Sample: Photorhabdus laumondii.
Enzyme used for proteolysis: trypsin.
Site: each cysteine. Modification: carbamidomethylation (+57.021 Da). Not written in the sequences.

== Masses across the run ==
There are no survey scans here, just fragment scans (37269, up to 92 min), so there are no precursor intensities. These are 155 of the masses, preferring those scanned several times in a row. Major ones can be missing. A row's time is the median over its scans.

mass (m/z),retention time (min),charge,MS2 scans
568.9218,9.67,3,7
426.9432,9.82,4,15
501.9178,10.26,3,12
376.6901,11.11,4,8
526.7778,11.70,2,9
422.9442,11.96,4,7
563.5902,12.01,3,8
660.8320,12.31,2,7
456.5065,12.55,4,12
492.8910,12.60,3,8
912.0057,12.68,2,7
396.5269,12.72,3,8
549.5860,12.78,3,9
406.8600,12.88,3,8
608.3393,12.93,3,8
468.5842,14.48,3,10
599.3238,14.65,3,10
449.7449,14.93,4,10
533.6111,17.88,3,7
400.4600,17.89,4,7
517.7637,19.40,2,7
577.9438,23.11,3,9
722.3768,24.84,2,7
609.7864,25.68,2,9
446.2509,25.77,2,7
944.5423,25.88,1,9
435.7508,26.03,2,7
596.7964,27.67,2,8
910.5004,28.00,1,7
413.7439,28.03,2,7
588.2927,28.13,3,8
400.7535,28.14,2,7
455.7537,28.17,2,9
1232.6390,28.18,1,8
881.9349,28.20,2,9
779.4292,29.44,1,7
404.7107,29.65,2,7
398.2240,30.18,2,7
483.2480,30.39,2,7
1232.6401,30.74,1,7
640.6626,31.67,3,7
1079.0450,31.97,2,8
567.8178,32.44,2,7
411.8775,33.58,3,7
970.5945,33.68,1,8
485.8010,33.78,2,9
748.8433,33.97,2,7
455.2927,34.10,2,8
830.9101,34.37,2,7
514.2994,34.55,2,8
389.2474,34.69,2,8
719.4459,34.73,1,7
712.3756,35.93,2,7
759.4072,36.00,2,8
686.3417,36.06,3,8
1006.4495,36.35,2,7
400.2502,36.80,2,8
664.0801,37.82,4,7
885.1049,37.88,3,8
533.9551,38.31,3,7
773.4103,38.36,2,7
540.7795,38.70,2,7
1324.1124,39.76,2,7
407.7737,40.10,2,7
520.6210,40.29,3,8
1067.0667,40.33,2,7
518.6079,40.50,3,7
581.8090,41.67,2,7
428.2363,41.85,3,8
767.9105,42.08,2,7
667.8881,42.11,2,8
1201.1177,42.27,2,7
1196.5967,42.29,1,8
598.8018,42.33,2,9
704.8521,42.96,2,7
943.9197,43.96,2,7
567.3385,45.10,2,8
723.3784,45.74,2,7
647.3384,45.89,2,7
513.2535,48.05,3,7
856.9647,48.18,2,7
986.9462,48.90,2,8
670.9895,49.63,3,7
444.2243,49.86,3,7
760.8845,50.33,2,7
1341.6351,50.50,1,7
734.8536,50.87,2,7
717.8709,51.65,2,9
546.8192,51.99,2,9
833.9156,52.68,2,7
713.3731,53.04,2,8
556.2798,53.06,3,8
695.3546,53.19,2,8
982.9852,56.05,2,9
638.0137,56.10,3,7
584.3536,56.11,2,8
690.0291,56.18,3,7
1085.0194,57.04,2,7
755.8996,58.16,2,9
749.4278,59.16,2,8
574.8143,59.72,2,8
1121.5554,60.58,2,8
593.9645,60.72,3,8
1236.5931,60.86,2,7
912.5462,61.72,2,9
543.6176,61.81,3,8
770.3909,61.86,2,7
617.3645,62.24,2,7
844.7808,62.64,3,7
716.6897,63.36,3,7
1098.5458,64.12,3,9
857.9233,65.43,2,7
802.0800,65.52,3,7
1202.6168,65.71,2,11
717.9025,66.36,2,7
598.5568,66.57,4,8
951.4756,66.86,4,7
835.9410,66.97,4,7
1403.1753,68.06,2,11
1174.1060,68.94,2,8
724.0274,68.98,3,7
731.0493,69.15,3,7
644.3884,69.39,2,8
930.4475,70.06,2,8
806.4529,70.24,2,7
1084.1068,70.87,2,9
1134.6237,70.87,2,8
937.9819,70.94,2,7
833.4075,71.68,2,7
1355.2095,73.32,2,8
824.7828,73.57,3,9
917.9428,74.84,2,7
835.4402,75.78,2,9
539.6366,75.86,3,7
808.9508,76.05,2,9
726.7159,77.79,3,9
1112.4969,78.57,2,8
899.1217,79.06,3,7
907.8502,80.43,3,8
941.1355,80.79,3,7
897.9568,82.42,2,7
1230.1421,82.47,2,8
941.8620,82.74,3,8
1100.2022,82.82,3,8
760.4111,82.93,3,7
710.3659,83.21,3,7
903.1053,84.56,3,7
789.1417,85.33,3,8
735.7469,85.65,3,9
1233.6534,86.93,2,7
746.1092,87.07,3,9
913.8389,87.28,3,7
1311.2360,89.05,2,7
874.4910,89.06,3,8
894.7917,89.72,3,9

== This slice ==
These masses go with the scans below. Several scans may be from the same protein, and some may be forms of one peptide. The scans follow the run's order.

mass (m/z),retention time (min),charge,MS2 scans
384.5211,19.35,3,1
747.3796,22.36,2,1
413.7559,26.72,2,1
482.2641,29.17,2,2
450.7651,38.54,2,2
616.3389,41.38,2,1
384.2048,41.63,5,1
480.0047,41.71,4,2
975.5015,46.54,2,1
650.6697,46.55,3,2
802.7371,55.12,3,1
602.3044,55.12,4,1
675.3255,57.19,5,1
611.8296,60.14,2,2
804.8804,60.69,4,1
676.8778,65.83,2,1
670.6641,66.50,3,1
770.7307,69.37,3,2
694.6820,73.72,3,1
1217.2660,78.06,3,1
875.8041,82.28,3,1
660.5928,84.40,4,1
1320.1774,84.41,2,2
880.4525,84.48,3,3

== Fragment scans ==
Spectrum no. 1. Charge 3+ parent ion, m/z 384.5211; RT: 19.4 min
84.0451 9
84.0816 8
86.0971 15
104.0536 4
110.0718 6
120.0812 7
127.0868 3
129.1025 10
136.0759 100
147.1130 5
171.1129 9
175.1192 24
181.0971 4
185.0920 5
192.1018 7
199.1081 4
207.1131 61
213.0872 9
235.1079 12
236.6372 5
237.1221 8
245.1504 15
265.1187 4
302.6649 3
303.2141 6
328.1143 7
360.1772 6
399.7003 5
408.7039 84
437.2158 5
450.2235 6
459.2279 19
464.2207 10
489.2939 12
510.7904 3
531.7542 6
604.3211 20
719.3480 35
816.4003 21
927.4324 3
Match: AYTPDDWKR
How sure: very high
From: BolA/IbaG family iron-sulfur metabolism protein (GPY51_08995, A0A6L9JQQ4)
Marked peaks: y1 +R = 175.1192; y2 +K = 303.2141; y3 +W = 489.2939; y3^2 = 245.1504; y4 +D = 604.3211; y4^2 = 302.6649; y5 +D = 719.3480; y5^2 = 360.1772; y6 +P = 816.4003; y6^2 = 408.7039; y7^2 +T = 459.2279; b2 +AY = 235.1079; y3-NH3^2 = 236.6372; y6-H2O^2 = 399.7003; y7-H2O^2 = 450.2235; y8-H2O^2 = 531.7542; a2 = 207.1131; internal TP-CO = 171.1129; internal TP-H2O = 181.0971; internal PD-CO = 185.0920; internal TP = 199.1081; internal PD = 213.0872; internal YT-CO = 237.1221; internal YT = 265.1187; internal PDD = 328.1143; Imm-K-NH3 = 84.0816; Imm-Y = 136.0759

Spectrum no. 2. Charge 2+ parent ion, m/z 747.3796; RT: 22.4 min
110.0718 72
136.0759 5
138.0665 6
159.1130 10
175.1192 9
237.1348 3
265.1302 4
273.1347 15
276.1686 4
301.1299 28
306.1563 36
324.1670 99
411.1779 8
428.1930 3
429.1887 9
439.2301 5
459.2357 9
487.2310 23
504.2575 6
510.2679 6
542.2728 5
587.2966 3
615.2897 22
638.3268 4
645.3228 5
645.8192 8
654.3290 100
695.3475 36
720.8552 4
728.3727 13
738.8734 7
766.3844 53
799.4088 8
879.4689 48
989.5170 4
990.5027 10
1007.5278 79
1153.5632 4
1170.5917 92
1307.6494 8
Match: SVHYQLAGQAYTR
How sure: very high
From: IS1634-like element ISPlu4 family transposase (GPY51_00370, A0A6L9JH42)
Marked peaks: y1 +R = 175.1192; y2 +T = 276.1686; y3 +Y = 439.2301; y4 +A = 510.2679; y5 +Q = 638.3268; y6 +G = 695.3475; y7 +A = 766.3844; y8 +L = 879.4689; y9 +Q = 1007.5278; y10 +Y = 1170.5917; y11 +H = 1307.6494; y11^2 = 654.3290; b3 +SVH = 324.1670; b4 +Y = 487.2310; b5 +Q = 615.2897; b6 +L = 728.3727; b7 +A = 799.4088; y9-H2O = 989.5170; y9-NH3 = 990.5027; y10-NH3 = 1153.5632; y11-H2O^2 = 645.3228; y11-NH3^2 = 645.8192; b3-H2O = 306.1563; a2 = 159.1130; a4 = 459.2357; a5 = 587.2966; internal VH = 237.1348; internal HY-CO = 273.1347; internal HY = 301.1299; internal HYQ = 429.1887; internal HYQL = 542.2728; Imm-H = 110.0718; Imm-Y = 136.0759

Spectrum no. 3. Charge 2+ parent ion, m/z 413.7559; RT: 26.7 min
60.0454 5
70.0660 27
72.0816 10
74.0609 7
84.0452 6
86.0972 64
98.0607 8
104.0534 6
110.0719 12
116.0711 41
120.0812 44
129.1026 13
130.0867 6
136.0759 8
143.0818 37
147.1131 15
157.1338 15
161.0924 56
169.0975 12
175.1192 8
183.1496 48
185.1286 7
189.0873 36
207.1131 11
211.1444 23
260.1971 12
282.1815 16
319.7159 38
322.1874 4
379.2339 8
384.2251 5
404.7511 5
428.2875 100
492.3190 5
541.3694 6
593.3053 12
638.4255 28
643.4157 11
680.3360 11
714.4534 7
Match: STPIPAIK
How sure: very high
From: IS1634-like element ISPlu4 family transposase (GPY51_00370, A0A6L9JH42)
Marked peaks: y1 +K = 147.1131; y2 +I = 260.1971; y4 +PA = 428.2875; y5 +I = 541.3694; y6 +P = 638.4255; y6^2 = 319.7159; b2 +ST = 189.0873; y1-H2O = 129.1026; y1-NH3 = 130.0867; a1 = 60.0454; a2 = 161.0924; parent-H2O^2 = 404.7511; internal AI-CO = 157.1338; internal PA = 169.0975; internal PI-CO = 183.1496; internal AI = 185.1286; internal PI = 211.1444; internal IPA = 282.1815; internal PIPA = 379.2339; internal PIPAI = 492.3190; Imm-P = 70.0660; Imm-T = 74.0609; Imm-L/I = 86.0972

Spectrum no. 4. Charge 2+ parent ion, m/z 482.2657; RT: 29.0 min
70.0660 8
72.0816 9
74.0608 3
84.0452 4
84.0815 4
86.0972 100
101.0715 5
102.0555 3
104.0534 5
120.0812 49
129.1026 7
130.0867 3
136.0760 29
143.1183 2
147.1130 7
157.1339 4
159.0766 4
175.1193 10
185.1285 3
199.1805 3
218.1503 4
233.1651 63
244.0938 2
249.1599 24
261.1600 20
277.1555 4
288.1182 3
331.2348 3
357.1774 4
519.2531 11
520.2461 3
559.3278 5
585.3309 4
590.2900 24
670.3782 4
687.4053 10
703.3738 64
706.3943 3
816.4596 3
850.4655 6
Match: FILATNER
How sure: high
From: IS1634-like element ISPlu4 family transposase (GPY51_00370, A0A6L9JH42)
Marked peaks: y1 +R = 175.1193; y4 +TNE = 519.2531; y5 +A = 590.2900; y6 +L = 703.3738; y7 +I = 816.4596; b2 +FI = 261.1600; a2 = 233.1651; internal LA-CO = 157.1339; internal LA = 185.1285; internal NE = 244.0938; Imm-T = 74.0608; Imm-E-H2O = 84.0452; Imm-L/I = 86.0972; Imm-E = 102.0555; Imm-F = 120.0812

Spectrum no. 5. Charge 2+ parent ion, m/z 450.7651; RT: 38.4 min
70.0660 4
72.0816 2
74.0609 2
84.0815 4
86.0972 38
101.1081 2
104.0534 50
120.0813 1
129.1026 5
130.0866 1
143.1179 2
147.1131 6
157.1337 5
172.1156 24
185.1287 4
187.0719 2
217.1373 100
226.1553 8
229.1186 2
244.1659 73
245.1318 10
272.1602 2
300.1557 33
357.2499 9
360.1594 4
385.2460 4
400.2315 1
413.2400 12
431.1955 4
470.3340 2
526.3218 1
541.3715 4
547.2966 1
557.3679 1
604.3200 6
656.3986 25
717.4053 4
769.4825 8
Match: MIDAIIPK
How sure: very high
From: IS1634-like element ISPlu4 family transposase (GPY51_00370, A0A6L9JH42)
Marked peaks: y1 +K = 147.1131; y2 +P = 244.1659; y3 +I = 357.2499; y4 +I = 470.3340; y5 +A = 541.3715; y6 +D = 656.3986; y7 +I = 769.4825; y7^2 = 385.2460; b2 +MI = 245.1318; b3 +D = 360.1594; b4 +A = 431.1955; y1-H2O = 129.1026; y1-NH3 = 130.0866; y2-H2O = 226.1553; a2 = 217.1373; internal DA = 187.0719; internal ID = 229.1186; internal IDA = 300.1557; internal IDAI = 413.2400; Imm-P = 70.0660; Imm-K-NH3 = 84.0815; Imm-L/I = 86.0972; Imm-K = 101.1081; Imm-M = 104.0534
Another precursor seems to contribute: ALIGFAGPR, 2+, precursor 451.27. Ions: b2 = 185.1287; y4 = 400.2315; y5 = 547.2966; y6 = 604.3200; y7 = 717.4053

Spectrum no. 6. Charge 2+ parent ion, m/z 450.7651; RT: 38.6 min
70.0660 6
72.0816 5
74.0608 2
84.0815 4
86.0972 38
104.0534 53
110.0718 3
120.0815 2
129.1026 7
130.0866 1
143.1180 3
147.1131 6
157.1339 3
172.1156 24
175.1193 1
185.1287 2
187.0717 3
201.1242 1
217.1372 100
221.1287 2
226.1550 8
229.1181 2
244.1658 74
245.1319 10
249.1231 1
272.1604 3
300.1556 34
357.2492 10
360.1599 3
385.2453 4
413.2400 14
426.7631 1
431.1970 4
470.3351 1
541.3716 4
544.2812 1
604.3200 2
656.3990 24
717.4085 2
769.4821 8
The same precursor as scan 5 and at about the same time. Recurring here: scan 5's y1, y2, y3, y4, y5, y6, y7 and y7^2.
Match: MIDAIIPK
How sure: very high
From: IS1634-like element ISPlu4 family transposase (GPY51_00370, A0A6L9JH42)
Marked peaks: y1 +K = 147.1131; y2 +P = 244.1658; y3 +I = 357.2492; y4 +I = 470.3351; y5 +A = 541.3716; y6 +D = 656.3990; y7 +I = 769.4821; y7^2 = 385.2453; b2 +MI = 245.1319; b3 +D = 360.1599; b4 +A = 431.1970; b5 +I = 544.2812; y1-H2O = 129.1026; y1-NH3 = 130.0866; y2-H2O = 226.1550; a2 = 217.1372; internal AI-CO = 157.1339; internal AI = 185.1287; internal DA = 187.0717; internal ID-CO = 201.1242; internal ID = 229.1181; internal IDA = 300.1556; internal IDAI = 413.2400; Imm-P = 70.0660; Imm-K-NH3 = 84.0815; Imm-L/I = 86.0972; Imm-M = 104.0534

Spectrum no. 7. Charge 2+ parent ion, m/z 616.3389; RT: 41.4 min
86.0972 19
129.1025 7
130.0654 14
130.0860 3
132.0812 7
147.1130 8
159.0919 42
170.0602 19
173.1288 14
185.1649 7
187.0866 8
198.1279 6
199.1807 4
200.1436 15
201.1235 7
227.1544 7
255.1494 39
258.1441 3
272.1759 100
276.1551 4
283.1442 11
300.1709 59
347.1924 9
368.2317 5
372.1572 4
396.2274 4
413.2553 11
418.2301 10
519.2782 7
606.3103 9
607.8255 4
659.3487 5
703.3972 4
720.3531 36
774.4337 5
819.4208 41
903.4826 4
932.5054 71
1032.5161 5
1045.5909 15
Match: WLLVNSTAAEK
How sure: very high
From: IS1634-like element ISPlu4 family transposase (GPY51_00370, A0A6L9JH42)
Marked peaks: y1 +K = 147.1130; y2 +E = 276.1551; y3 +A = 347.1924; y4 +A = 418.2301; y5 +T = 519.2782; y6 +S = 606.3103; y7 +N = 720.3531; y8 +V = 819.4208; y9 +L = 932.5054; y10 +L = 1045.5909; b2 +WL = 300.1709; b3 +L = 413.2553; y1-H2O = 129.1025; y1-NH3 = 130.0860; y2-H2O = 258.1441; a2 = 272.1759; parent-NH3^2 = 607.8255; Imm-L/I = 86.0972; Imm-W = 159.0919

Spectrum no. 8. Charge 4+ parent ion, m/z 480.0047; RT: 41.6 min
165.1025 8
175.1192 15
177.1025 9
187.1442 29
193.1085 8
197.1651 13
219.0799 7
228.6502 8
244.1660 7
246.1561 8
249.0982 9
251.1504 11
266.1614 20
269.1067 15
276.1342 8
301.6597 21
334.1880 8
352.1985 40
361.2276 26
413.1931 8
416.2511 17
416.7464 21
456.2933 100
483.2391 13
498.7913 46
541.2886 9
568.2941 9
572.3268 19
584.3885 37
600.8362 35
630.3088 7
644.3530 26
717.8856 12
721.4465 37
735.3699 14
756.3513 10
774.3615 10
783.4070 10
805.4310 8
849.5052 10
Match: TLHMFSGFFQHKPIAR
How sure: very high
From: IS1634-like element ISPlu4 family transposase (GPY51_00370, A0A6L9JH42)
Marked peaks: y1 +R = 175.1192; y2 +A = 246.1561; y4 +PI = 456.2933; y4^2 = 228.6502; y5 +K = 584.3885; y6 +H = 721.4465; y6^2 = 361.2276; y7 +Q = 849.5052; y8^2 +F = 498.7913; y9^2 +F = 572.3268; y10^2 +G = 600.8362; y11^2 +S = 644.3530; y12^2 +F = 717.8856; y13^2 +M = 783.4070; y14^3 +H = 568.2941; b3 +TLH = 352.1985; b4 +M = 483.2391; b5 +F = 630.3088; b7 +SG = 774.3615; y7-NH3^2 = 416.7464; b3-H2O = 334.1880; b7-H2O = 756.3513; a2 = 187.1442; internal LH = 251.1504; internal HK = 266.1614; internal HM = 269.1067; internal FQ = 276.1342; internal FQH = 413.1931; internal FQHK = 541.2886

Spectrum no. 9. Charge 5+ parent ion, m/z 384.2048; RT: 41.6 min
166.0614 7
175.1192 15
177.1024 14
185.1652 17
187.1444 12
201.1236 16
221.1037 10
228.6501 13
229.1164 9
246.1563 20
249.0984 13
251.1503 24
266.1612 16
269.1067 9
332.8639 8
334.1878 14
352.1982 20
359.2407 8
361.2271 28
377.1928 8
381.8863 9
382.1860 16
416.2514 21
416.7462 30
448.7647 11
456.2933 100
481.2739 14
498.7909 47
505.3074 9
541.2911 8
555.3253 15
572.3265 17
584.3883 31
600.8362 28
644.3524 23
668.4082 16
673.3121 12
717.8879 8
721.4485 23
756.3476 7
Same neutral mass as scan 8, in a different charge state and at about the same time. Shared peaks include scan 8's y5, y6, y6^2, y8^2, y9^2, y10^2, y11^2 and y12^2.
Match: TLHMFSGFFQHKPIAR
How sure: very high
From: IS1634-like element ISPlu4 family transposase (GPY51_00370, A0A6L9JH42)
Marked peaks: y1 +R = 175.1192; y2 +A = 246.1563; y3 +I = 359.2407; y4 +P = 456.2933; y4^2 = 228.6501; y5 +K = 584.3883; y6 +H = 721.4485; y6^2 = 361.2271; y8^2 +FQ = 498.7909; y8^3 = 332.8639; y9^2 +F = 572.3265; y9^3 = 381.8863; y10^2 +G = 600.8362; y11^2 +S = 644.3524; y12^2 +F = 717.8879; b3 +TLH = 352.1982; y7-NH3^2 = 416.7462; b3-H2O = 334.1878; b7-H2O = 756.3476; a2 = 187.1444; internal LH = 251.1503; internal HK = 266.1612; internal HM = 269.1067; internal LHM = 382.1860; internal FQHK = 541.2911

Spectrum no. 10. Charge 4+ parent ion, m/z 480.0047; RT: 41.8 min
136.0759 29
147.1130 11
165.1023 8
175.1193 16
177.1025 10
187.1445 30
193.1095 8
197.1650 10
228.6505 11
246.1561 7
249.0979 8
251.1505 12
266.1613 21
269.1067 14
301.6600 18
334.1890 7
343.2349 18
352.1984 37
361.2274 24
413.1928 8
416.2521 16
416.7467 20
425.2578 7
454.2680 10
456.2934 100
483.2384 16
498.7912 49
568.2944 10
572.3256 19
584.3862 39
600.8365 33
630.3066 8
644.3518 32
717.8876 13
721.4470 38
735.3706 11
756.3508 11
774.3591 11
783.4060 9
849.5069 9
Same precursor as scan 8 and at about the same time. Recurring here: scan 8's y7, y8^2, y9^2, y10^2, y11^2, y12^2, y13^2 and y14^3.
Match: TLHMFSGFFQHKPIAR
How sure: very high
From: IS1634-like element ISPlu4 family transposase (GPY51_00370, A0A6L9JH42)
Marked peaks: y1 +R = 175.1193; y2 +A = 246.1561; y4 +PI = 456.2934; y4^2 = 228.6505; y5 +K = 584.3862; y6 +H = 721.4470; y6^2 = 361.2274; y7 +Q = 849.5069; y7^2 = 425.2578; y8^2 +F = 498.7912; y9^2 +F = 572.3256; y10^2 +G = 600.8365; y11^2 +S = 644.3518; y12^2 +F = 717.8876; y13^2 +M = 783.4060; y14^3 +H = 568.2944; b3 +TLH = 352.1984; b4 +M = 483.2384; b5 +F = 630.3066; b7 +SG = 774.3591; y7-NH3^2 = 416.7467; b3-H2O = 334.1890; b7-H2O = 756.3508; a2 = 187.1445; internal LH = 251.1505; internal HK = 266.1613; internal HM = 269.1067; internal FQH = 413.1928

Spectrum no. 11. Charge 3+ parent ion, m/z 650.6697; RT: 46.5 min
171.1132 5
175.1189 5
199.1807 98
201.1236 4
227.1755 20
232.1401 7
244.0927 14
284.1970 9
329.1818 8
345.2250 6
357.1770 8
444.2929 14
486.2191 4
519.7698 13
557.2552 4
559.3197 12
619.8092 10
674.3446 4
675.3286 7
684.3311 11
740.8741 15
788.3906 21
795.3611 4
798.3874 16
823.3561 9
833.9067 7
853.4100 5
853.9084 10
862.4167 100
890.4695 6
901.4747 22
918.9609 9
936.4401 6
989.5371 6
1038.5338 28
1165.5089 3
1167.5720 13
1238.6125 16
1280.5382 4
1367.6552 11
Match: LIGADIEAEHLNDDVLGR
How sure: very high
From: IS1634-like element ISPlu4 family transposase (GPY51_00370, A0A6L9JH42)
Marked peaks: y1 +R = 175.1189; y2 +G = 232.1401; y3 +L = 345.2250; y4 +V = 444.2929; y5 +D = 559.3197; y6 +D = 674.3446; y7 +N = 788.3906; y8 +L = 901.4747; y9 +H = 1038.5338; y9^2 = 519.7698; y10 +E = 1167.5720; y11 +A = 1238.6125; y11^2 = 619.8092; y12 +E = 1367.6552; y12^2 = 684.3311; y13^2 +I = 740.8741; y14^2 +D = 798.3874; y15^2 +A = 833.9067; y16^2 +G = 862.4167; y17^2 +I = 918.9609; b2 +LI = 227.1755; b3 +G = 284.1970; y12-H2O^2 = 675.3286; y16-H2O^2 = 853.4100; y16-NH3^2 = 853.9084; a2 = 199.1807; internal IG = 171.1132; internal GAD = 244.0927; internal IGAD = 357.1770

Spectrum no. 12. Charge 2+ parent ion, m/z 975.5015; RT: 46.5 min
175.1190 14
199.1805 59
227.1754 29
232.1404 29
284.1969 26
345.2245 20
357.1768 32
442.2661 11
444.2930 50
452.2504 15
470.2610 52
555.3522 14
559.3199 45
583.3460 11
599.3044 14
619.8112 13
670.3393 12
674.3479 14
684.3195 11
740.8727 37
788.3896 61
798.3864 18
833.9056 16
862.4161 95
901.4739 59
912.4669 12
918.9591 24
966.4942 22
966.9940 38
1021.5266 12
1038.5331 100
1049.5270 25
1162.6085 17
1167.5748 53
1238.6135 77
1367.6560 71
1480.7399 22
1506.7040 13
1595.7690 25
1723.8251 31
The same neutral mass as scan 11, in a different charge state and at about the same time. The peaks in common include scan 11's y11, y11^2, y12, y13^2, y14^2, y15^2, y16^2 and y17^2.
Match: LIGADIEAEHLNDDVLGR
How sure: very high
From: IS1634-like element ISPlu4 family transposase (GPY51_00370, A0A6L9JH42)
Marked peaks: y1 +R = 175.1190; y2 +G = 232.1404; y3 +L = 345.2245; y4 +V = 444.2930; y5 +D = 559.3199; y6 +D = 674.3479; y7 +N = 788.3896; y8 +L = 901.4739; y9 +H = 1038.5331; y10 +E = 1167.5748; y11 +A = 1238.6135; y11^2 = 619.8112; y12 +E = 1367.6560; y13 +I = 1480.7399; y13^2 = 740.8727; y14 +D = 1595.7690; y14^2 = 798.3864; y15^2 +A = 833.9056; y16 +G = 1723.8251; y16^2 = 862.4161; y17^2 +I = 918.9591; b2 +LI = 227.1754; b3 +G = 284.1969; b5 +AD = 470.2610; b6 +I = 583.3460; b9 +EAE = 912.4669; b10 +H = 1049.5270; b11 +L = 1162.6085; b14 +NDD = 1506.7040; b5-H2O = 452.2504; a2 = 199.1805; a5 = 442.2661; a6 = 555.3522; a10 = 1021.5266; parent-H2O^2 = 966.4942; parent-NH3^2 = 966.9940; internal IGAD = 357.1768

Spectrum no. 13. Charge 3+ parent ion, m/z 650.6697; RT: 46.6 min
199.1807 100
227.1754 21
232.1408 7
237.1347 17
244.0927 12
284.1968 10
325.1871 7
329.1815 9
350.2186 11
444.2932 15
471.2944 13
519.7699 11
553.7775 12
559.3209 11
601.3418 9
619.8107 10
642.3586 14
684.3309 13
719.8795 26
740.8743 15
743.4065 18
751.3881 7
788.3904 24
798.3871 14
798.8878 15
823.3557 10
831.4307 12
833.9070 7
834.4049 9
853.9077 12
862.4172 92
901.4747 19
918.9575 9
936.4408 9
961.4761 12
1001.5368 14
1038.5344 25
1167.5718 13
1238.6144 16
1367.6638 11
Same precursor as scan 11 and at about the same time. Recurring here: scan 11's y11^2, y12, y12^2, y13^2, y14^2, y15^2, y16^2 and y17^2.
Match: LIGADIEAEHLNDDVLGR
How sure: very high
From: IS1634-like element ISPlu4 family transposase (GPY51_00370, A0A6L9JH42)
Marked peaks: y2 +GR = 232.1408; y4 +VL = 444.2932; y5 +D = 559.3209; y7 +ND = 788.3904; y8 +L = 901.4747; y9 +H = 1038.5344; y9^2 = 519.7699; y10 +E = 1167.5718; y11 +A = 1238.6144; y11^2 = 619.8107; y12 +E = 1367.6638; y12^2 = 684.3309; y13^2 +I = 740.8743; y14^2 +D = 798.3871; y15^2 +A = 833.9070; y16^2 +G = 862.4172; y17^2 +I = 918.9575; b2 +LI = 227.1754; b3 +G = 284.1968; y16-NH3^2 = 853.9077; a2 = 199.1807; internal GAD = 244.0927; y14^2+i = 798.8878; y15^2+i = 834.4049

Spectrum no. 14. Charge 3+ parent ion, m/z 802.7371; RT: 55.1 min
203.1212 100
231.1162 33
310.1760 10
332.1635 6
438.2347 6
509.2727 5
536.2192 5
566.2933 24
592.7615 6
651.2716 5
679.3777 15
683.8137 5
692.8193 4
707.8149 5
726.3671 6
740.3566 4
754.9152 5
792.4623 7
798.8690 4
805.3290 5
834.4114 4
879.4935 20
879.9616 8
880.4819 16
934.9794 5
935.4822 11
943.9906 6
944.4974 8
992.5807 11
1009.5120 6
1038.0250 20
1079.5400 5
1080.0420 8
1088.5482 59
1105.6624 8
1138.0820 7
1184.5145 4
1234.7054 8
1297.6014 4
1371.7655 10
Match: MVTGMQSYHHELLSLLGAQYK
How sure: very high
From: IS1634-like element ISPlu4 family transposase (GPY51_00370, A0A6L9JH42)
Marked peaks: y2 +YK = 310.1760; y3 +Q = 438.2347; y4 +A = 509.2727; y5 +G = 566.2933; y6 +L = 679.3777; y7 +L = 792.4623; y8 +S = 879.4935; y9 +L = 992.5807; y10 +L = 1105.6624; y11 +E = 1234.7054; y12 +H = 1371.7655; y13^2 +H = 754.9152; y15^2 +SY = 879.9616; y16^2 +Q = 943.9906; y17^2 +M = 1009.5120; y18^2 +G = 1038.0250; y19^2 +T = 1088.5482; y20^2 +V = 1138.0820; b2 +MV = 231.1162; b3 +T = 332.1635; b11^2 = 651.2716; b12^2 +L = 707.8149; y16-H2O^2 = 934.9794; y16-NH3^2 = 935.4822; y19-H2O^2 = 1079.5400; y19-NH3^2 = 1080.0420; b14-H2O^2 = 798.8690; a2 = 203.1212; y8+i = 880.4819; y16^2+i = 944.4974

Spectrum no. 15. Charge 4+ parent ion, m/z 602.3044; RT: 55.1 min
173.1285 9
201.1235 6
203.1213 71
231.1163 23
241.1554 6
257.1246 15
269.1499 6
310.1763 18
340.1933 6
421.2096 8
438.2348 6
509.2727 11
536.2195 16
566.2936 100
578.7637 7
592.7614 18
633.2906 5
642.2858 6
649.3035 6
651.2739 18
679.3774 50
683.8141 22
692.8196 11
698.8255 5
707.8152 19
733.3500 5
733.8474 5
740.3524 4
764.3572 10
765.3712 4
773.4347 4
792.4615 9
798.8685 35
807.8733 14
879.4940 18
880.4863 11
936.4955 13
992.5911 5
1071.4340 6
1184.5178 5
The same neutral mass as scan 14, in a different charge state and at about the same time. Recurring here: scan 14's b12^2, y2, y3, y4, y5, y6, y7 and y8.
Match: MVTGMQSYHHELLSLLGAQYK
How sure: very high
From: IS1634-like element ISPlu4 family transposase (GPY51_00370, A0A6L9JH42)
Marked peaks: y2 +YK = 310.1763; y3 +Q = 438.2348; y4 +A = 509.2727; y5 +G = 566.2936; y6 +L = 679.3774; y6^2 = 340.1933; y7 +L = 792.4615; y8 +S = 879.4940; b2 +MV = 231.1163; b11^2 = 651.2739; b12^2 +L = 707.8152; b13^2 +L = 764.3572; b14^2 +S = 807.8733; y3-NH3 = 421.2096; b14-H2O^2 = 798.8685; a2 = 203.1213; internal VT-CO = 173.1285; internal VT = 201.1235; internal GAQ = 257.1246; y8+i = 880.4863

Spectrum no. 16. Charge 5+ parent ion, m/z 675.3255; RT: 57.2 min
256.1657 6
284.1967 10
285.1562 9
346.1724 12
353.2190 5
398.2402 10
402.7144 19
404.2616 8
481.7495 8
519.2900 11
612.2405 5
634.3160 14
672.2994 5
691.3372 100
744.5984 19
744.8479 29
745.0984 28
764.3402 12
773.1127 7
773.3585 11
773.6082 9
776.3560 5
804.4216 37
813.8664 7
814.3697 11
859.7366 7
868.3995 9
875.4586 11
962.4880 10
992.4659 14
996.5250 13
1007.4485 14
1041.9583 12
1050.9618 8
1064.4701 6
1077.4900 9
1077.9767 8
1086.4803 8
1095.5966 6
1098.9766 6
Match: LGLNPDSVHLDITSFHVDGDYDSALGDDTKR
How sure: high
From: IS1634-like element ISPlu4 family transposase (GPY51_00370, A0A6L9JH42)
Marked peaks: y3 +TKR = 404.2616; y4 +D = 519.2900; y5 +D = 634.3160; y6 +G = 691.3372; y6^2 = 346.1724; y7 +L = 804.4216; y7^2 = 402.7144; y8 +A = 875.4586; y9 +S = 962.4880; y9^2 = 481.7495; y15^2 = 813.8664; y21^3 = 776.3560; y23^3 +HL = 859.7366; y27^3 = 992.4659; b3 +LGL = 284.1967; b4 +N = 398.2402; internal GLN = 285.1562; y15^2+i = 814.3697

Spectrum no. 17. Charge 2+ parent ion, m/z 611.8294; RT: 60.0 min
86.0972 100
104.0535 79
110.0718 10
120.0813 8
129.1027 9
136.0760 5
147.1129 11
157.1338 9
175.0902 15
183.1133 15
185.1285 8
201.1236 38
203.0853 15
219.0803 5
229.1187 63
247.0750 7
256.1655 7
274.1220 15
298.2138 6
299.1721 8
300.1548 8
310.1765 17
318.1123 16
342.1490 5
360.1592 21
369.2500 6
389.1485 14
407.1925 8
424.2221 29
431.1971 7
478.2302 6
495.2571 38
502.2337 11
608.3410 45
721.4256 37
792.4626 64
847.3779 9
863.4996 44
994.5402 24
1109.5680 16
Match: LDMAALLANYK
How sure: very high
From: IS1634-like element ISPlu4 family transposase (GPY51_00370, A0A6L9JH42)
Marked peaks: y1 +K = 147.1129; y2 +Y = 310.1765; y3 +N = 424.2221; y4 +A = 495.2571; y5 +L = 608.3410; y6 +L = 721.4256; y7 +A = 792.4626; y8 +A = 863.4996; y9 +M = 994.5402; y10 +D = 1109.5680; b2 +LD = 229.1187; b3 +M = 360.1592; b4 +A = 431.1971; b5 +A = 502.2337; y1-H2O = 129.1027; y3-NH3 = 407.1925; y4-NH3 = 478.2302; b3-H2O = 342.1490; a2 = 201.1236; internal AL-CO = 157.1338; internal MA-CO = 175.0902; internal AL = 185.1285; internal MA = 203.0853; internal DM-CO = 219.0803; internal DM = 247.0750; internal AAL = 256.1655; internal MAA = 274.1220; internal ALL = 298.2138; internal LAN = 299.1721; internal DMA = 318.1123; internal AALL = 369.2500; internal DMAA = 389.1485; Imm-L/I = 86.0972; Imm-M = 104.0535; Imm-Y = 136.0760

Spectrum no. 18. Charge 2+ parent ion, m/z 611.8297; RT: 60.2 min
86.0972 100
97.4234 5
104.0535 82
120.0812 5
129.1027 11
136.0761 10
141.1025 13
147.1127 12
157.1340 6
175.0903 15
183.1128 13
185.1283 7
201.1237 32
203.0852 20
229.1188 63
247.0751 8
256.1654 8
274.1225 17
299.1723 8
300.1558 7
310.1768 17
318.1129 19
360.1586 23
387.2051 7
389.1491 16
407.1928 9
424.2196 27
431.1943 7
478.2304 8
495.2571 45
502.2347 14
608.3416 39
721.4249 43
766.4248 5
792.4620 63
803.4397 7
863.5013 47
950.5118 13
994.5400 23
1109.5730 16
The same precursor as scan 17 and at about the same time. Shared peaks include that scan's y3, y4, y5, y6, y7, y8, y9 and y10.
Match: LDMAALLANYK
How sure: very high
From: IS1634-like element ISPlu4 family transposase (GPY51_00370, A0A6L9JH42)
Marked peaks: y1 +K = 147.1127; y2 +Y = 310.1768; y3 +N = 424.2196; y4 +A = 495.2571; y5 +L = 608.3416; y6 +L = 721.4249; y7 +A = 792.4620; y8 +A = 863.5013; y9 +M = 994.5400; y10 +D = 1109.5730; b2 +LD = 229.1188; b3 +M = 360.1586; b4 +A = 431.1943; b5 +A = 502.2347; y1-H2O = 129.1027; y3-NH3 = 407.1928; y4-NH3 = 478.2304; a2 = 201.1237; internal AL-CO = 157.1340; internal MA-CO = 175.0903; internal AL = 185.1283; internal MA = 203.0852; internal DM = 247.0751; internal AAL = 256.1654; internal MAA = 274.1225; internal LAN = 299.1723; internal DMA = 318.1129; internal MAAL = 387.2051; internal DMAA = 389.1491; Imm-L/I = 86.0972; Imm-M = 104.0535; Imm-Y = 136.0761

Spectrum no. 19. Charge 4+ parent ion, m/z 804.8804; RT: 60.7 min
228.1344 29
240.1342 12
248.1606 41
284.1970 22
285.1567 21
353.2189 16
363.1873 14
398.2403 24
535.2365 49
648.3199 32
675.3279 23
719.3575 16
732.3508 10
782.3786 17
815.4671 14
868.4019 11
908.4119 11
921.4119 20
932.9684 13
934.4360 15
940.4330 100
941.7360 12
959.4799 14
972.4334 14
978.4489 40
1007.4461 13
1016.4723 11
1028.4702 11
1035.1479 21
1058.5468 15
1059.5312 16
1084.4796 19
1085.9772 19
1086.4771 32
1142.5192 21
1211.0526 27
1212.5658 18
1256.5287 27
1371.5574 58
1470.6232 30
Against scan 16, this peptide measures about 156.10 Da lighter. The peaks in common include that scan's b3 and b4. Moved by the same mass: that scan's y3 to 248.1606 (y2 here), y4 to 363.1873 (y3 here), y6 to 535.2365 (y5 here), y7 to 648.3199 (y6 here), y8 to 719.3575 (y7 here).
Match: LGLNPDSVHLDITSFHVDGDYDSALGDDTK
How sure: very high
From: IS1634-like element ISPlu4 family transposase (GPY51_00370, A0A6L9JH42)
Marked peaks: y2 +TK = 248.1606; y3 +D = 363.1873; y5 +GD = 535.2365; y6 +L = 648.3199; y7 +A = 719.3575; y9 +DS = 921.4119; y10 +Y = 1084.4796; y12 +GD = 1256.5287; y13 +D = 1371.5574; y14 +V = 1470.6232; y19^2 = 1028.4702; y20^2 +D = 1085.9772; y21^2 +L = 1142.5192; y22^2 +H = 1211.0526; y26^3 = 940.4330; y27^3 +N = 978.4489; y29^3 +GL = 1035.1479; b3 +LGL = 284.1970; b4 +N = 398.2403; internal LN = 228.1344; internal GLN = 285.1567; y20^2+i = 1086.4771

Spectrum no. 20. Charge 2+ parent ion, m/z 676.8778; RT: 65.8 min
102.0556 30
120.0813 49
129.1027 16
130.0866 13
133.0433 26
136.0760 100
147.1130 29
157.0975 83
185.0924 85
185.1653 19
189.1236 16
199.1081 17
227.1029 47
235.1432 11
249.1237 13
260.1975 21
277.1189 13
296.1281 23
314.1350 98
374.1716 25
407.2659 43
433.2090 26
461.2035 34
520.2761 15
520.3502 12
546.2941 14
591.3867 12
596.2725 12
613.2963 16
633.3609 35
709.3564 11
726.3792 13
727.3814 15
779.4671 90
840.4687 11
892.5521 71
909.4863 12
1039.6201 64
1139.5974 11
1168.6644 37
Match: SPEFLTSAIFLK
How sure: very high
From: IS1634-like element ISPlu4 family transposase (GPY51_00370, A0A6L9JH42)
Marked peaks: y1 +K = 147.1130; y2 +L = 260.1975; y3 +F = 407.2659; y4 +I = 520.3502; y5 +A = 591.3867; y7 +TS = 779.4671; y8 +L = 892.5521; y9 +F = 1039.6201; y10 +E = 1168.6644; y11^2 +P = 633.3609; b2 +SP = 185.0924; b3 +E = 314.1350; b4 +F = 461.2035; y1-H2O = 129.1027; y1-NH3 = 130.0866; b3-H2O = 296.1281; a2 = 157.0975; a4 = 433.2090; internal PE-CO = 199.1081; internal PE = 227.1029; internal EF-CO = 249.1237; internal EF = 277.1189; internal PEF = 374.1716; Imm-E = 102.0556; Imm-F = 120.0813

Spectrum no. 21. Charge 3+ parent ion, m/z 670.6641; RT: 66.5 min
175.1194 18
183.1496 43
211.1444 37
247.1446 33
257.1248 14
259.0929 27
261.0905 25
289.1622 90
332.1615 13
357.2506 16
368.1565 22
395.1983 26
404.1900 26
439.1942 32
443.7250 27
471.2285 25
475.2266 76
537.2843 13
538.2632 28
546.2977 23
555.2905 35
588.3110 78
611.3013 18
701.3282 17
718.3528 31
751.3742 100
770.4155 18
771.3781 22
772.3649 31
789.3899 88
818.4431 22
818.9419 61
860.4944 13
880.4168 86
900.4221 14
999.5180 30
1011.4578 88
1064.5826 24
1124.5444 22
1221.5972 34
Match: QQQAVYAPLMEYIADNR
How sure: very high
From: BolA/IbaG family iron-sulfur metabolism protein (GPY51_08995, A0A6L9JQQ4)
Marked peaks: y1 +R = 175.1194; y2 +N = 289.1622; y3 +D = 404.1900; y4 +A = 475.2266; y5 +I = 588.3110; y6 +Y = 751.3742; y7 +E = 880.4168; y8 +M = 1011.4578; y9 +L = 1124.5444; y10 +P = 1221.5972; y10^2 = 611.3013; b2 +QQ = 257.1248; b5 +QAV = 555.2905; b6 +Y = 718.3528; b7 +A = 789.3899; b9 +PL = 999.5180; b3-NH3 = 368.1565; b4-NH3 = 439.1942; b5-H2O = 537.2843; b5-NH3 = 538.2632; b6-NH3 = 701.3282; b7-H2O = 771.3781; b7-NH3 = 772.3649; internal PL-CO = 183.1496; internal PL = 211.1444; internal ME = 261.0905; internal YAP = 332.1615; internal PLME = 471.2285

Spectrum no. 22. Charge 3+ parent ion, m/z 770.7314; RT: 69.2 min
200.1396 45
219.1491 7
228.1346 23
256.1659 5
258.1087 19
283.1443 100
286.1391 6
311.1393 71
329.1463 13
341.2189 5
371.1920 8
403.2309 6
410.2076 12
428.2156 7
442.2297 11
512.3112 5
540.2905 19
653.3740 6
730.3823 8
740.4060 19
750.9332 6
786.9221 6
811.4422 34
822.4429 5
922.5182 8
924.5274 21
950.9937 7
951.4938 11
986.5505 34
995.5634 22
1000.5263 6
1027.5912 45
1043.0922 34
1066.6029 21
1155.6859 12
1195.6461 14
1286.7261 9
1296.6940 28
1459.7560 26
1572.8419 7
Match: YFVADAALYTEAAIASLHQQK
How sure: very high
From: IS1634-like element ISPlu4 family transposase (GPY51_00370, A0A6L9JH42)
Marked peaks: y3 +QQK = 403.2309; y4 +H = 540.2905; y5 +L = 653.3740; y6 +S = 740.4060; y7 +A = 811.4422; y8 +I = 924.5274; y9 +A = 995.5634; y10 +A = 1066.6029; y11 +E = 1195.6461; y12 +T = 1296.6940; y13 +Y = 1459.7560; y13^2 = 730.3823; y14 +L = 1572.8419; y14^2 = 786.9221; y15^2 +A = 822.4429; y18^2 +ADA = 950.9937; y19^2 +V = 1000.5263; b2 +YF = 311.1393; b3 +V = 410.2076; a2 = 283.1443; internal AAL = 256.1659; internal ADA = 258.1087; internal VAD = 286.1391; internal ADAA = 329.1463; internal DAAL = 371.1920; y18^2+i = 951.4938

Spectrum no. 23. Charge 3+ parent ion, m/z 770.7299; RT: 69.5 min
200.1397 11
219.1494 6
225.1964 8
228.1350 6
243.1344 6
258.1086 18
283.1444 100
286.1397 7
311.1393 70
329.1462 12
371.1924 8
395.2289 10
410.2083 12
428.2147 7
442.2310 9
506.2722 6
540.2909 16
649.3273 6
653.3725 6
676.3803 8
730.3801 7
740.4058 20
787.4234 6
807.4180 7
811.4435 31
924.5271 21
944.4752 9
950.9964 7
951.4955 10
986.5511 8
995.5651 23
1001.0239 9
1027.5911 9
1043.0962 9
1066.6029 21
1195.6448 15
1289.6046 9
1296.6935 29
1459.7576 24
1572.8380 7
Same precursor as scan 22 and at about the same time. Shared peaks include scan 22's y9, y10, y11, y12, y13, y13^2, y14 and y18^2.
Match: YFVADAALYTEAAIASLHQQK
How sure: very high
From: IS1634-like element ISPlu4 family transposase (GPY51_00370, A0A6L9JH42)
Marked peaks: y4 = 540.2909; y5 +L = 653.3725; y6 +S = 740.4058; y7 +A = 811.4435; y8 +I = 924.5271; y9 +A = 995.5651; y10 +A = 1066.6029; y11 +E = 1195.6448; y12 +T = 1296.6935; y13 +Y = 1459.7576; y13^2 = 730.3801; y14 +L = 1572.8380; y18^2 = 950.9964; b2 +YF = 311.1393; b3 +V = 410.2083; a2 = 283.1444; internal ADA = 258.1086; internal VAD = 286.1397; internal ADAA = 329.1462; internal DAAL = 371.1924; y18^2+i = 951.4955

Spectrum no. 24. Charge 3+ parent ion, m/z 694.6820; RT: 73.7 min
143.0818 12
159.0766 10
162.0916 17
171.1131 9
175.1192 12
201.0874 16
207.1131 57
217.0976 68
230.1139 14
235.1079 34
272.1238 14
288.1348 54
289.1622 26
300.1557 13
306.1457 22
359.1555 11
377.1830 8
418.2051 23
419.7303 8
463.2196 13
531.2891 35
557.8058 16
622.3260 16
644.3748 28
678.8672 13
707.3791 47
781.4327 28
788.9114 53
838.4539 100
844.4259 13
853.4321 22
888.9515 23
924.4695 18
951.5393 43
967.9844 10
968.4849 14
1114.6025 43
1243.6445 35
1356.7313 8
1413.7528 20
Match: FSAAEYGLEYLGHIIENR
How sure: very high
From: FAD-dependent 2-octaprenylphenol hydroxylase (ubiI, A0A6L9JLW1)
Marked peaks: y1 +R = 175.1192; y2 +N = 289.1622; y3 +E = 418.2051; y4 +I = 531.2891; y5 +I = 644.3748; y6 +H = 781.4327; y7 +G = 838.4539; y7^2 = 419.7303; y8 +L = 951.5393; y9 +Y = 1114.6025; y9^2 = 557.8058; y10 +E = 1243.6445; y10^2 = 622.3260; y11 +L = 1356.7313; y11^2 = 678.8672; y12 +G = 1413.7528; y12^2 = 707.3791; y13^2 +Y = 788.9114; y14^2 +E = 853.4321; y15^2 +A = 888.9515; y16^2 +A = 924.4695; y17^2 +S = 967.9844; b2 +FS = 235.1079; b3 +A = 306.1457; b4 +A = 377.1830; y14-H2O^2 = 844.4259; b2-H2O = 217.0976; b3-H2O = 288.1348; a2 = 207.1131; internal AA = 143.0818; internal SA = 159.0766; internal GL = 171.1131; internal AE = 201.0874; internal SAA = 230.1139; internal AAE = 272.1238; internal GLE = 300.1557; internal SAAE = 359.1555; internal EYGL = 463.2196; y17^2+i = 968.4849

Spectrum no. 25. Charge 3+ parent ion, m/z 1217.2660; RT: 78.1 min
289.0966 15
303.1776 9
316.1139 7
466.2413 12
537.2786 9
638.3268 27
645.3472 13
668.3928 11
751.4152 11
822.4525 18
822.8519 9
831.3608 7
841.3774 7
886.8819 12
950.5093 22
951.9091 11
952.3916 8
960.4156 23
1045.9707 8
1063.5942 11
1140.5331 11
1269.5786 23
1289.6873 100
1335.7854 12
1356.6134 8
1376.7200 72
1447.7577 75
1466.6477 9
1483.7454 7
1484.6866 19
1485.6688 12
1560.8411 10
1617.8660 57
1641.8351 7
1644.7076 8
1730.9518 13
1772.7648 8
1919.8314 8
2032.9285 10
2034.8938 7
Match: EDALQALHDFESQCQFIGIASPEIQAITAYAGR
How sure: high
From: IS1634-like element ISPlu4 family transposase (GPY51_00370, A0A6L9JH42)
Marked peaks: y3 +AGR = 303.1776; y4 +Y = 466.2413; y5 +A = 537.2786; y6 +T = 638.3268; y7 +I = 751.4152; y8 +A = 822.4525; y9 +Q = 950.5093; y10 +I = 1063.5942; y12 +PE = 1289.6873; y12^2 = 645.3472; y13 +S = 1376.7200; y14 +A = 1447.7577; y15 +I = 1560.8411; y16 +G = 1617.8660; y17 +I = 1730.9518; b3 +EDA = 316.1139; b10 = 1140.5331; b11 +E = 1269.5786; b12 +S = 1356.6134; b13 +Q = 1484.6866; b14 +C = 1644.7076; b14^2 = 822.8519; b15 +Q = 1772.7648; b15^2 = 886.8819; b16 +F = 1919.8314; b16^2 = 960.4156; b17 +I = 2032.9285; b13-H2O = 1466.6477; b16-NH3^2 = 951.9091; internal QC = 289.0966; b13+i = 1485.6688

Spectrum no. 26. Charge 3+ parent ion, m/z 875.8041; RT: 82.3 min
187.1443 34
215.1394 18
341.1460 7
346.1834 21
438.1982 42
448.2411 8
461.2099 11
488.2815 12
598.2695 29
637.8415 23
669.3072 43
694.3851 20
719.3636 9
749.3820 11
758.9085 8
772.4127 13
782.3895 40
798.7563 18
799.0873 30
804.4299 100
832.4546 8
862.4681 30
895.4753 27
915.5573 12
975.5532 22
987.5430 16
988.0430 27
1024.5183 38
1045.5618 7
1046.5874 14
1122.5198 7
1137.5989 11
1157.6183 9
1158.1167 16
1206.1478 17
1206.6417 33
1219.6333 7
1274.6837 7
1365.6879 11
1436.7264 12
Match: TLPPQDPLTIIANNLEILAHDGNR
How sure: very high
From: Cysteine/glutathione ABC transporter permease/ATP-binding protein CydD (cydD, A0A6L9JLW2)
Marked peaks: y3 +GNR = 346.1834; y4 +D = 461.2099; y5 +H = 598.2695; y6 +A = 669.3072; y7 +L = 782.3895; y8 +I = 895.4753; y8^2 = 448.2411; y9 +E = 1024.5183; y10 +L = 1137.5989; y12 +NN = 1365.6879; y13 +A = 1436.7264; y18^2 = 987.5430; y21^2 +PQD = 1157.6183; y22^2 +P = 1206.1478; y22^3 = 804.4299; b2 +TL = 215.1394; b7 = 749.3820; b8 +L = 862.4681; a2 = 187.1443; internal PQD = 341.1460; internal PPQD = 438.1982; y18^2+i = 988.0430; y21^2+i = 1158.1167; y22^2+i = 1206.6417

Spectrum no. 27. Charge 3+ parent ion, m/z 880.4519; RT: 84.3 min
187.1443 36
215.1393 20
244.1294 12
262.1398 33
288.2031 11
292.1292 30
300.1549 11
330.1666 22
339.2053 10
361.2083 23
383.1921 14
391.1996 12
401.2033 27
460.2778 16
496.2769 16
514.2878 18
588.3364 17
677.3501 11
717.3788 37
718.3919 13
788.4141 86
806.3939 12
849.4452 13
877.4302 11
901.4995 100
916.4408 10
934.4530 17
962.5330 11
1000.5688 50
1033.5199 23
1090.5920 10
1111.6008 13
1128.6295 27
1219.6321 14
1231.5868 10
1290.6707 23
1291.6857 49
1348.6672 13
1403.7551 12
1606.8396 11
Match: TLDALYEAGVSEVYQVLAEQVVDK
How sure: very high
From: IS1634-like element ISPlu4 family transposase (GPY51_00370, A0A6L9JH42)
Marked peaks: y2 +DK = 262.1398; y3 +V = 361.2083; y4 +V = 460.2778; y5 +Q = 588.3364; y6 +E = 717.3788; y7 +A = 788.4141; y8 +L = 901.4995; y9 +V = 1000.5688; y10 +Q = 1128.6295; y11 +Y = 1291.6857; y14 +SEV = 1606.8396; b2 +TL = 215.1393; b3 +D = 330.1666; b4 +A = 401.2033; b5 +L = 514.2878; b6 +Y = 677.3501; b7 +E = 806.3939; b8 +A = 877.4302; b9 +G = 934.4530; b10 +V = 1033.5199; b13 +SEV = 1348.6672; y2-H2O = 244.1294; y10-NH3 = 1111.6008; b4-H2O = 383.1921; b5-H2O = 496.2769; b9-H2O = 916.4408; b12-H2O = 1231.5868; a2 = 187.1443; a8 = 849.4452; internal YQ = 292.1292; internal LDA = 300.1549; internal VYQ = 391.1996; y6+i = 718.3919

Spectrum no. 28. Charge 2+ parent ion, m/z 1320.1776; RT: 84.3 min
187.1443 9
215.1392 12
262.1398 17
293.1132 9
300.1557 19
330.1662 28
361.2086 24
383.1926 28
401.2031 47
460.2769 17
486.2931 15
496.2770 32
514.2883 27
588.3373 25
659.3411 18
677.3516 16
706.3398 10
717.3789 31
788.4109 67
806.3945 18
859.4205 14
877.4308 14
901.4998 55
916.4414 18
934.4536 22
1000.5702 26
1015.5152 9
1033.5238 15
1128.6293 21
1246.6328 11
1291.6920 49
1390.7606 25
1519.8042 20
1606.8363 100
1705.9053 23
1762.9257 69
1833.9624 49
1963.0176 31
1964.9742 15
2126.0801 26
Same neutral mass as scan 27, at another charge and at about the same time. Recurring here: scan 27's y5, y6, y7, y8, y9, y10, y11 and y14.
Match: TLDALYEAGVSEVYQVLAEQVVDK
How sure: very high
From: IS1634-like element ISPlu4 family transposase (GPY51_00370, A0A6L9JH42)
Marked peaks: y2 +DK = 262.1398; y3 +V = 361.2086; y4 +V = 460.2769; y5 +Q = 588.3373; y6 +E = 717.3789; y7 +A = 788.4109; y8 +L = 901.4998; y9 +V = 1000.5702; y10 +Q = 1128.6293; y11 +Y = 1291.6920; y12 +V = 1390.7606; y13 +E = 1519.8042; y14 +S = 1606.8363; y15 +V = 1705.9053; y16 +G = 1762.9257; y17 +A = 1833.9624; y18 +E = 1963.0176; y19 +Y = 2126.0801; b2 +TL = 215.1392; b3 +D = 330.1662; b4 +A = 401.2031; b5 +L = 514.2883; b6 +Y = 677.3516; b7 +E = 806.3945; b8 +A = 877.4308; b9 +G = 934.4536; b10 +V = 1033.5238; b4-H2O = 383.1926; b5-H2O = 496.2770; b6-H2O = 659.3411; b8-H2O = 859.4205; b9-H2O = 916.4414; b10-H2O = 1015.5152; a2 = 187.1443; a5 = 486.2931; internal YE = 293.1132; internal LDA = 300.1557

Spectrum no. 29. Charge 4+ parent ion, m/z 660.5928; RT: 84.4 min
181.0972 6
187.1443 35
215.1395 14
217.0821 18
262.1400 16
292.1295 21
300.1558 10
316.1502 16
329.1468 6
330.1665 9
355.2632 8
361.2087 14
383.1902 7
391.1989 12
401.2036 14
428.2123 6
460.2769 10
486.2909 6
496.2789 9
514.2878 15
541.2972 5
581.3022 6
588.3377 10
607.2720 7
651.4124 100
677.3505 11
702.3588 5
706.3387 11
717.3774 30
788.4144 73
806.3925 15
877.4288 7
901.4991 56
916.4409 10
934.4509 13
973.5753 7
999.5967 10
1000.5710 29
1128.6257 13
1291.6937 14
The same neutral mass as scan 28, at another charge and at about the same time. The peaks in common include scan 28's y4, y5, y6, y7, y8, y9, y10 and y11.
Match: TLDALYEAGVSEVYQVLAEQVVDK
How sure: very high
From: IS1634-like element ISPlu4 family transposase (GPY51_00370, A0A6L9JH42)
Marked peaks: y2 +DK = 262.1400; y3 +V = 361.2087; y4 +V = 460.2769; y5 +Q = 588.3377; y6 +E = 717.3774; y7 +A = 788.4144; y8 +L = 901.4991; y9 +V = 1000.5710; y10 +Q = 1128.6257; y11 +Y = 1291.6937; b2 +TL = 215.1395; b3 +D = 330.1665; b4 +A = 401.2036; b5 +L = 514.2878; b6 +Y = 677.3505; b7 +E = 806.3925; b8 +A = 877.4288; b9 +G = 934.4509; b4-H2O = 383.1902; b5-H2O = 496.2789; b9-H2O = 916.4409; a2 = 187.1443; a5 = 486.2909; internal SE = 217.0821; internal YQ = 292.1295; internal LDA = 300.1558; internal VSE = 316.1502; internal AEQ = 329.1468; internal VYQ = 391.1989; internal AEQV = 428.2123

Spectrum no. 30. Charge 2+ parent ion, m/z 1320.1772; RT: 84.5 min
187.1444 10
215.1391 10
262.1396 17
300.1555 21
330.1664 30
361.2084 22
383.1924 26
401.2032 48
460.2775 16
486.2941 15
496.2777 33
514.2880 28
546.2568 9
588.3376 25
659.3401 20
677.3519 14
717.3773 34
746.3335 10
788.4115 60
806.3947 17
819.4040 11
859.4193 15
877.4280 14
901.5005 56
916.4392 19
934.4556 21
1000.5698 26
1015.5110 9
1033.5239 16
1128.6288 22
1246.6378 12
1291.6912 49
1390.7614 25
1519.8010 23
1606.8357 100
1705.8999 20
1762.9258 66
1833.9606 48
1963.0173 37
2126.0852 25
Same precursor as scan 28 and at about the same time. Recurring here: that scan's y12, y13, y14, y15, y16, y17, y18 and y19.
Match: TLDALYEAGVSEVYQVLAEQVVDK
How sure: very high
From: IS1634-like element ISPlu4 family transposase (GPY51_00370, A0A6L9JH42)
Marked peaks: y2 +DK = 262.1396; y3 +V = 361.2084; y4 +V = 460.2775; y5 +Q = 588.3376; y6 +E = 717.3773; y7 +A = 788.4115; y8 +L = 901.5005; y9 +V = 1000.5698; y10 +Q = 1128.6288; y11 +Y = 1291.6912; y12 +V = 1390.7614; y13 +E = 1519.8010; y14 +S = 1606.8357; y15 +V = 1705.8999; y16 +G = 1762.9258; y17 +A = 1833.9606; y18 +E = 1963.0173; y19 +Y = 2126.0852; b2 +TL = 215.1391; b3 +D = 330.1664; b4 +A = 401.2032; b5 +L = 514.2880; b6 +Y = 677.3519; b7 +E = 806.3947; b8 +A = 877.4280; b9 +G = 934.4556; b10 +V = 1033.5239; b4-H2O = 383.1924; b5-H2O = 496.2777; b6-H2O = 659.3401; b8-H2O = 859.4193; b9-H2O = 916.4392; b10-H2O = 1015.5110; a2 = 187.1444; a5 = 486.2941; internal LDA = 300.1555

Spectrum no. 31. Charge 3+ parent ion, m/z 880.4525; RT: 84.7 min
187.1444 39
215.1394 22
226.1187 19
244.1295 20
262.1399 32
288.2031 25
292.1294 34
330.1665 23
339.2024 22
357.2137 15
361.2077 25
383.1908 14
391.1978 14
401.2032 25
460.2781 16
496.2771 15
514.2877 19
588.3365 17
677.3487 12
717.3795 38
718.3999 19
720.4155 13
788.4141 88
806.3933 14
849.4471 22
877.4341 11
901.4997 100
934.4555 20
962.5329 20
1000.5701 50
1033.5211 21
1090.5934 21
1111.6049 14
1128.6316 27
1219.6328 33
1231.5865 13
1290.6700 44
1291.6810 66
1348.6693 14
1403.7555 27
Same precursor as scan 27 and at about the same time. The peaks in common include scan 27's y4, y5, y6, y7, y8, y9, y10 and y11.
Match: TLDALYEAGVSEVYQVLAEQVVDK
How sure: very high
From: IS1634-like element ISPlu4 family transposase (GPY51_00370, A0A6L9JH42)
Marked peaks: y2 +DK = 262.1399; y3 +V = 361.2077; y4 +V = 460.2781; y5 +Q = 588.3365; y6 +E = 717.3795; y7 +A = 788.4141; y8 +L = 901.4997; y9 +V = 1000.5701; y10 +Q = 1128.6316; y11 +Y = 1291.6810; b2 +TL = 215.1394; b3 +D = 330.1665; b4 +A = 401.2032; b5 +L = 514.2877; b6 +Y = 677.3487; b7 +E = 806.3933; b8 +A = 877.4341; b9 +G = 934.4555; b10 +V = 1033.5211; b13 +SEV = 1348.6693; y2-H2O = 244.1295; y10-NH3 = 1111.6049; b4-H2O = 383.1908; b5-H2O = 496.2771; b12-H2O = 1231.5865; a2 = 187.1444; a8 = 849.4471; internal YQ = 292.1294; internal VYQ = 391.1978

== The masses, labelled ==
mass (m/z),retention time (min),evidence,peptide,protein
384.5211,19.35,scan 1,AYTPDDWKR,BolA/IbaG family iron-sulfur metabolism protein (A0A6L9JQQ4)
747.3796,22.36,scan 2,SVHYQLAGQAYTR,IS1634-like element ISPlu4 family transposase (A0A6L9JH42)
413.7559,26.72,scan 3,STPIPAIK,IS1634-like element ISPlu4 family transposase (A0A6L9JH42)
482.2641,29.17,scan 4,FILATNER,IS1634-like element ISPlu4 family transposase (A0A6L9JH42)
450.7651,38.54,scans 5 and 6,MIDAIIPK,IS1634-like element ISPlu4 family transposase (A0A6L9JH42)
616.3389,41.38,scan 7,WLLVNSTAAEK,IS1634-like element ISPlu4 family transposase (A0A6L9JH42)
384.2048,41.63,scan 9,TLHMFSGFFQHKPIAR,IS1634-like element ISPlu4 family transposase (A0A6L9JH42)
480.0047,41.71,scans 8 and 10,TLHMFSGFFQHKPIAR,IS1634-like element ISPlu4 family transposase (A0A6L9JH42)
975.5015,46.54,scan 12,LIGADIEAEHLNDDVLGR,IS1634-like element ISPlu4 family transposase (A0A6L9JH42)
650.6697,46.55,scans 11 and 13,LIGADIEAEHLNDDVLGR,IS1634-like element ISPlu4 family transposase (A0A6L9JH42)
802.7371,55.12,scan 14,MVTGMQSYHHELLSLLGAQYK,IS1634-like element ISPlu4 family transposase (A0A6L9JH42)
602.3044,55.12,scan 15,MVTGMQSYHHELLSLLGAQYK,IS1634-like element ISPlu4 family transposase (A0A6L9JH42)
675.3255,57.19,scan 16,LGLNPDSVHLDITSFHVDGDYDSALGDDTKR,IS1634-like element ISPlu4 family transposase (A0A6L9JH42)
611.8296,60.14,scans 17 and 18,LDMAALLANYK,IS1634-like element ISPlu4 family transposase (A0A6L9JH42)
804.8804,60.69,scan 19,LGLNPDSVHLDITSFHVDGDYDSALGDDTK,IS1634-like element ISPlu4 family transposase (A0A6L9JH42)
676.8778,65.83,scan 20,SPEFLTSAIFLK,IS1634-like element ISPlu4 family transposase (A0A6L9JH42)
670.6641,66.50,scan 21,QQQAVYAPLMEYIADNR,BolA/IbaG family iron-sulfur metabolism protein (A0A6L9JQQ4)
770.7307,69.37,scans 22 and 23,YFVADAALYTEAAIASLHQQK,IS1634-like element ISPlu4 family transposase (A0A6L9JH42)
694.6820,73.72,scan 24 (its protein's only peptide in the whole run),FSAAEYGLEYLGHIIENR,ubiI (rests on one peptide)
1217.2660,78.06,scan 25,EDALQALHDFESQCQFIGIASPEIQAITAYAGR,IS1634-like element ISPlu4 family transposase (A0A6L9JH42)
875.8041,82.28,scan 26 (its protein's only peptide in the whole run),TLPPQDPLTIIANNLEILAHDGNR,cydD (rests on one peptide)
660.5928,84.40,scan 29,TLDALYEAGVSEVYQVLAEQVVDK,IS1634-like element ISPlu4 family transposase (A0A6L9JH42)
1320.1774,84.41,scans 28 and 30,TLDALYEAGVSEVYQVLAEQVVDK,IS1634-like element ISPlu4 family transposase (A0A6L9JH42)
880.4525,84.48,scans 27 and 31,TLDALYEAGVSEVYQVLAEQVVDK,IS1634-like element ISPlu4 family transposase (A0A6L9JH42)

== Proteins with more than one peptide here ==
- Scans 1 and 21: 2 peptides of BolA/IbaG family iron-sulfur metabolism protein (GPY51_08995, A0A6L9JQQ4). These scans cover residues 45-61 and 69-77 of its 84 residues.
- Scans 2, 3, 4, 5, 6, 7, 8, 9, 10, 11, 12, 13, 14, 15, 16, 17, 18, 19, 20, 22, 23, 25, 27, 28, 29, 30 and 31: 15 peptides of IS1634-like element ISPlu4 family transposase (GPY51_00370, A0A6L9JH42). These scans cover residues 2-9, 29-36, 62-150, 216-236, 285-295, 328-360, 371-383, 397-404, 409-419, 433-444 and 514-534 of its 538 residues.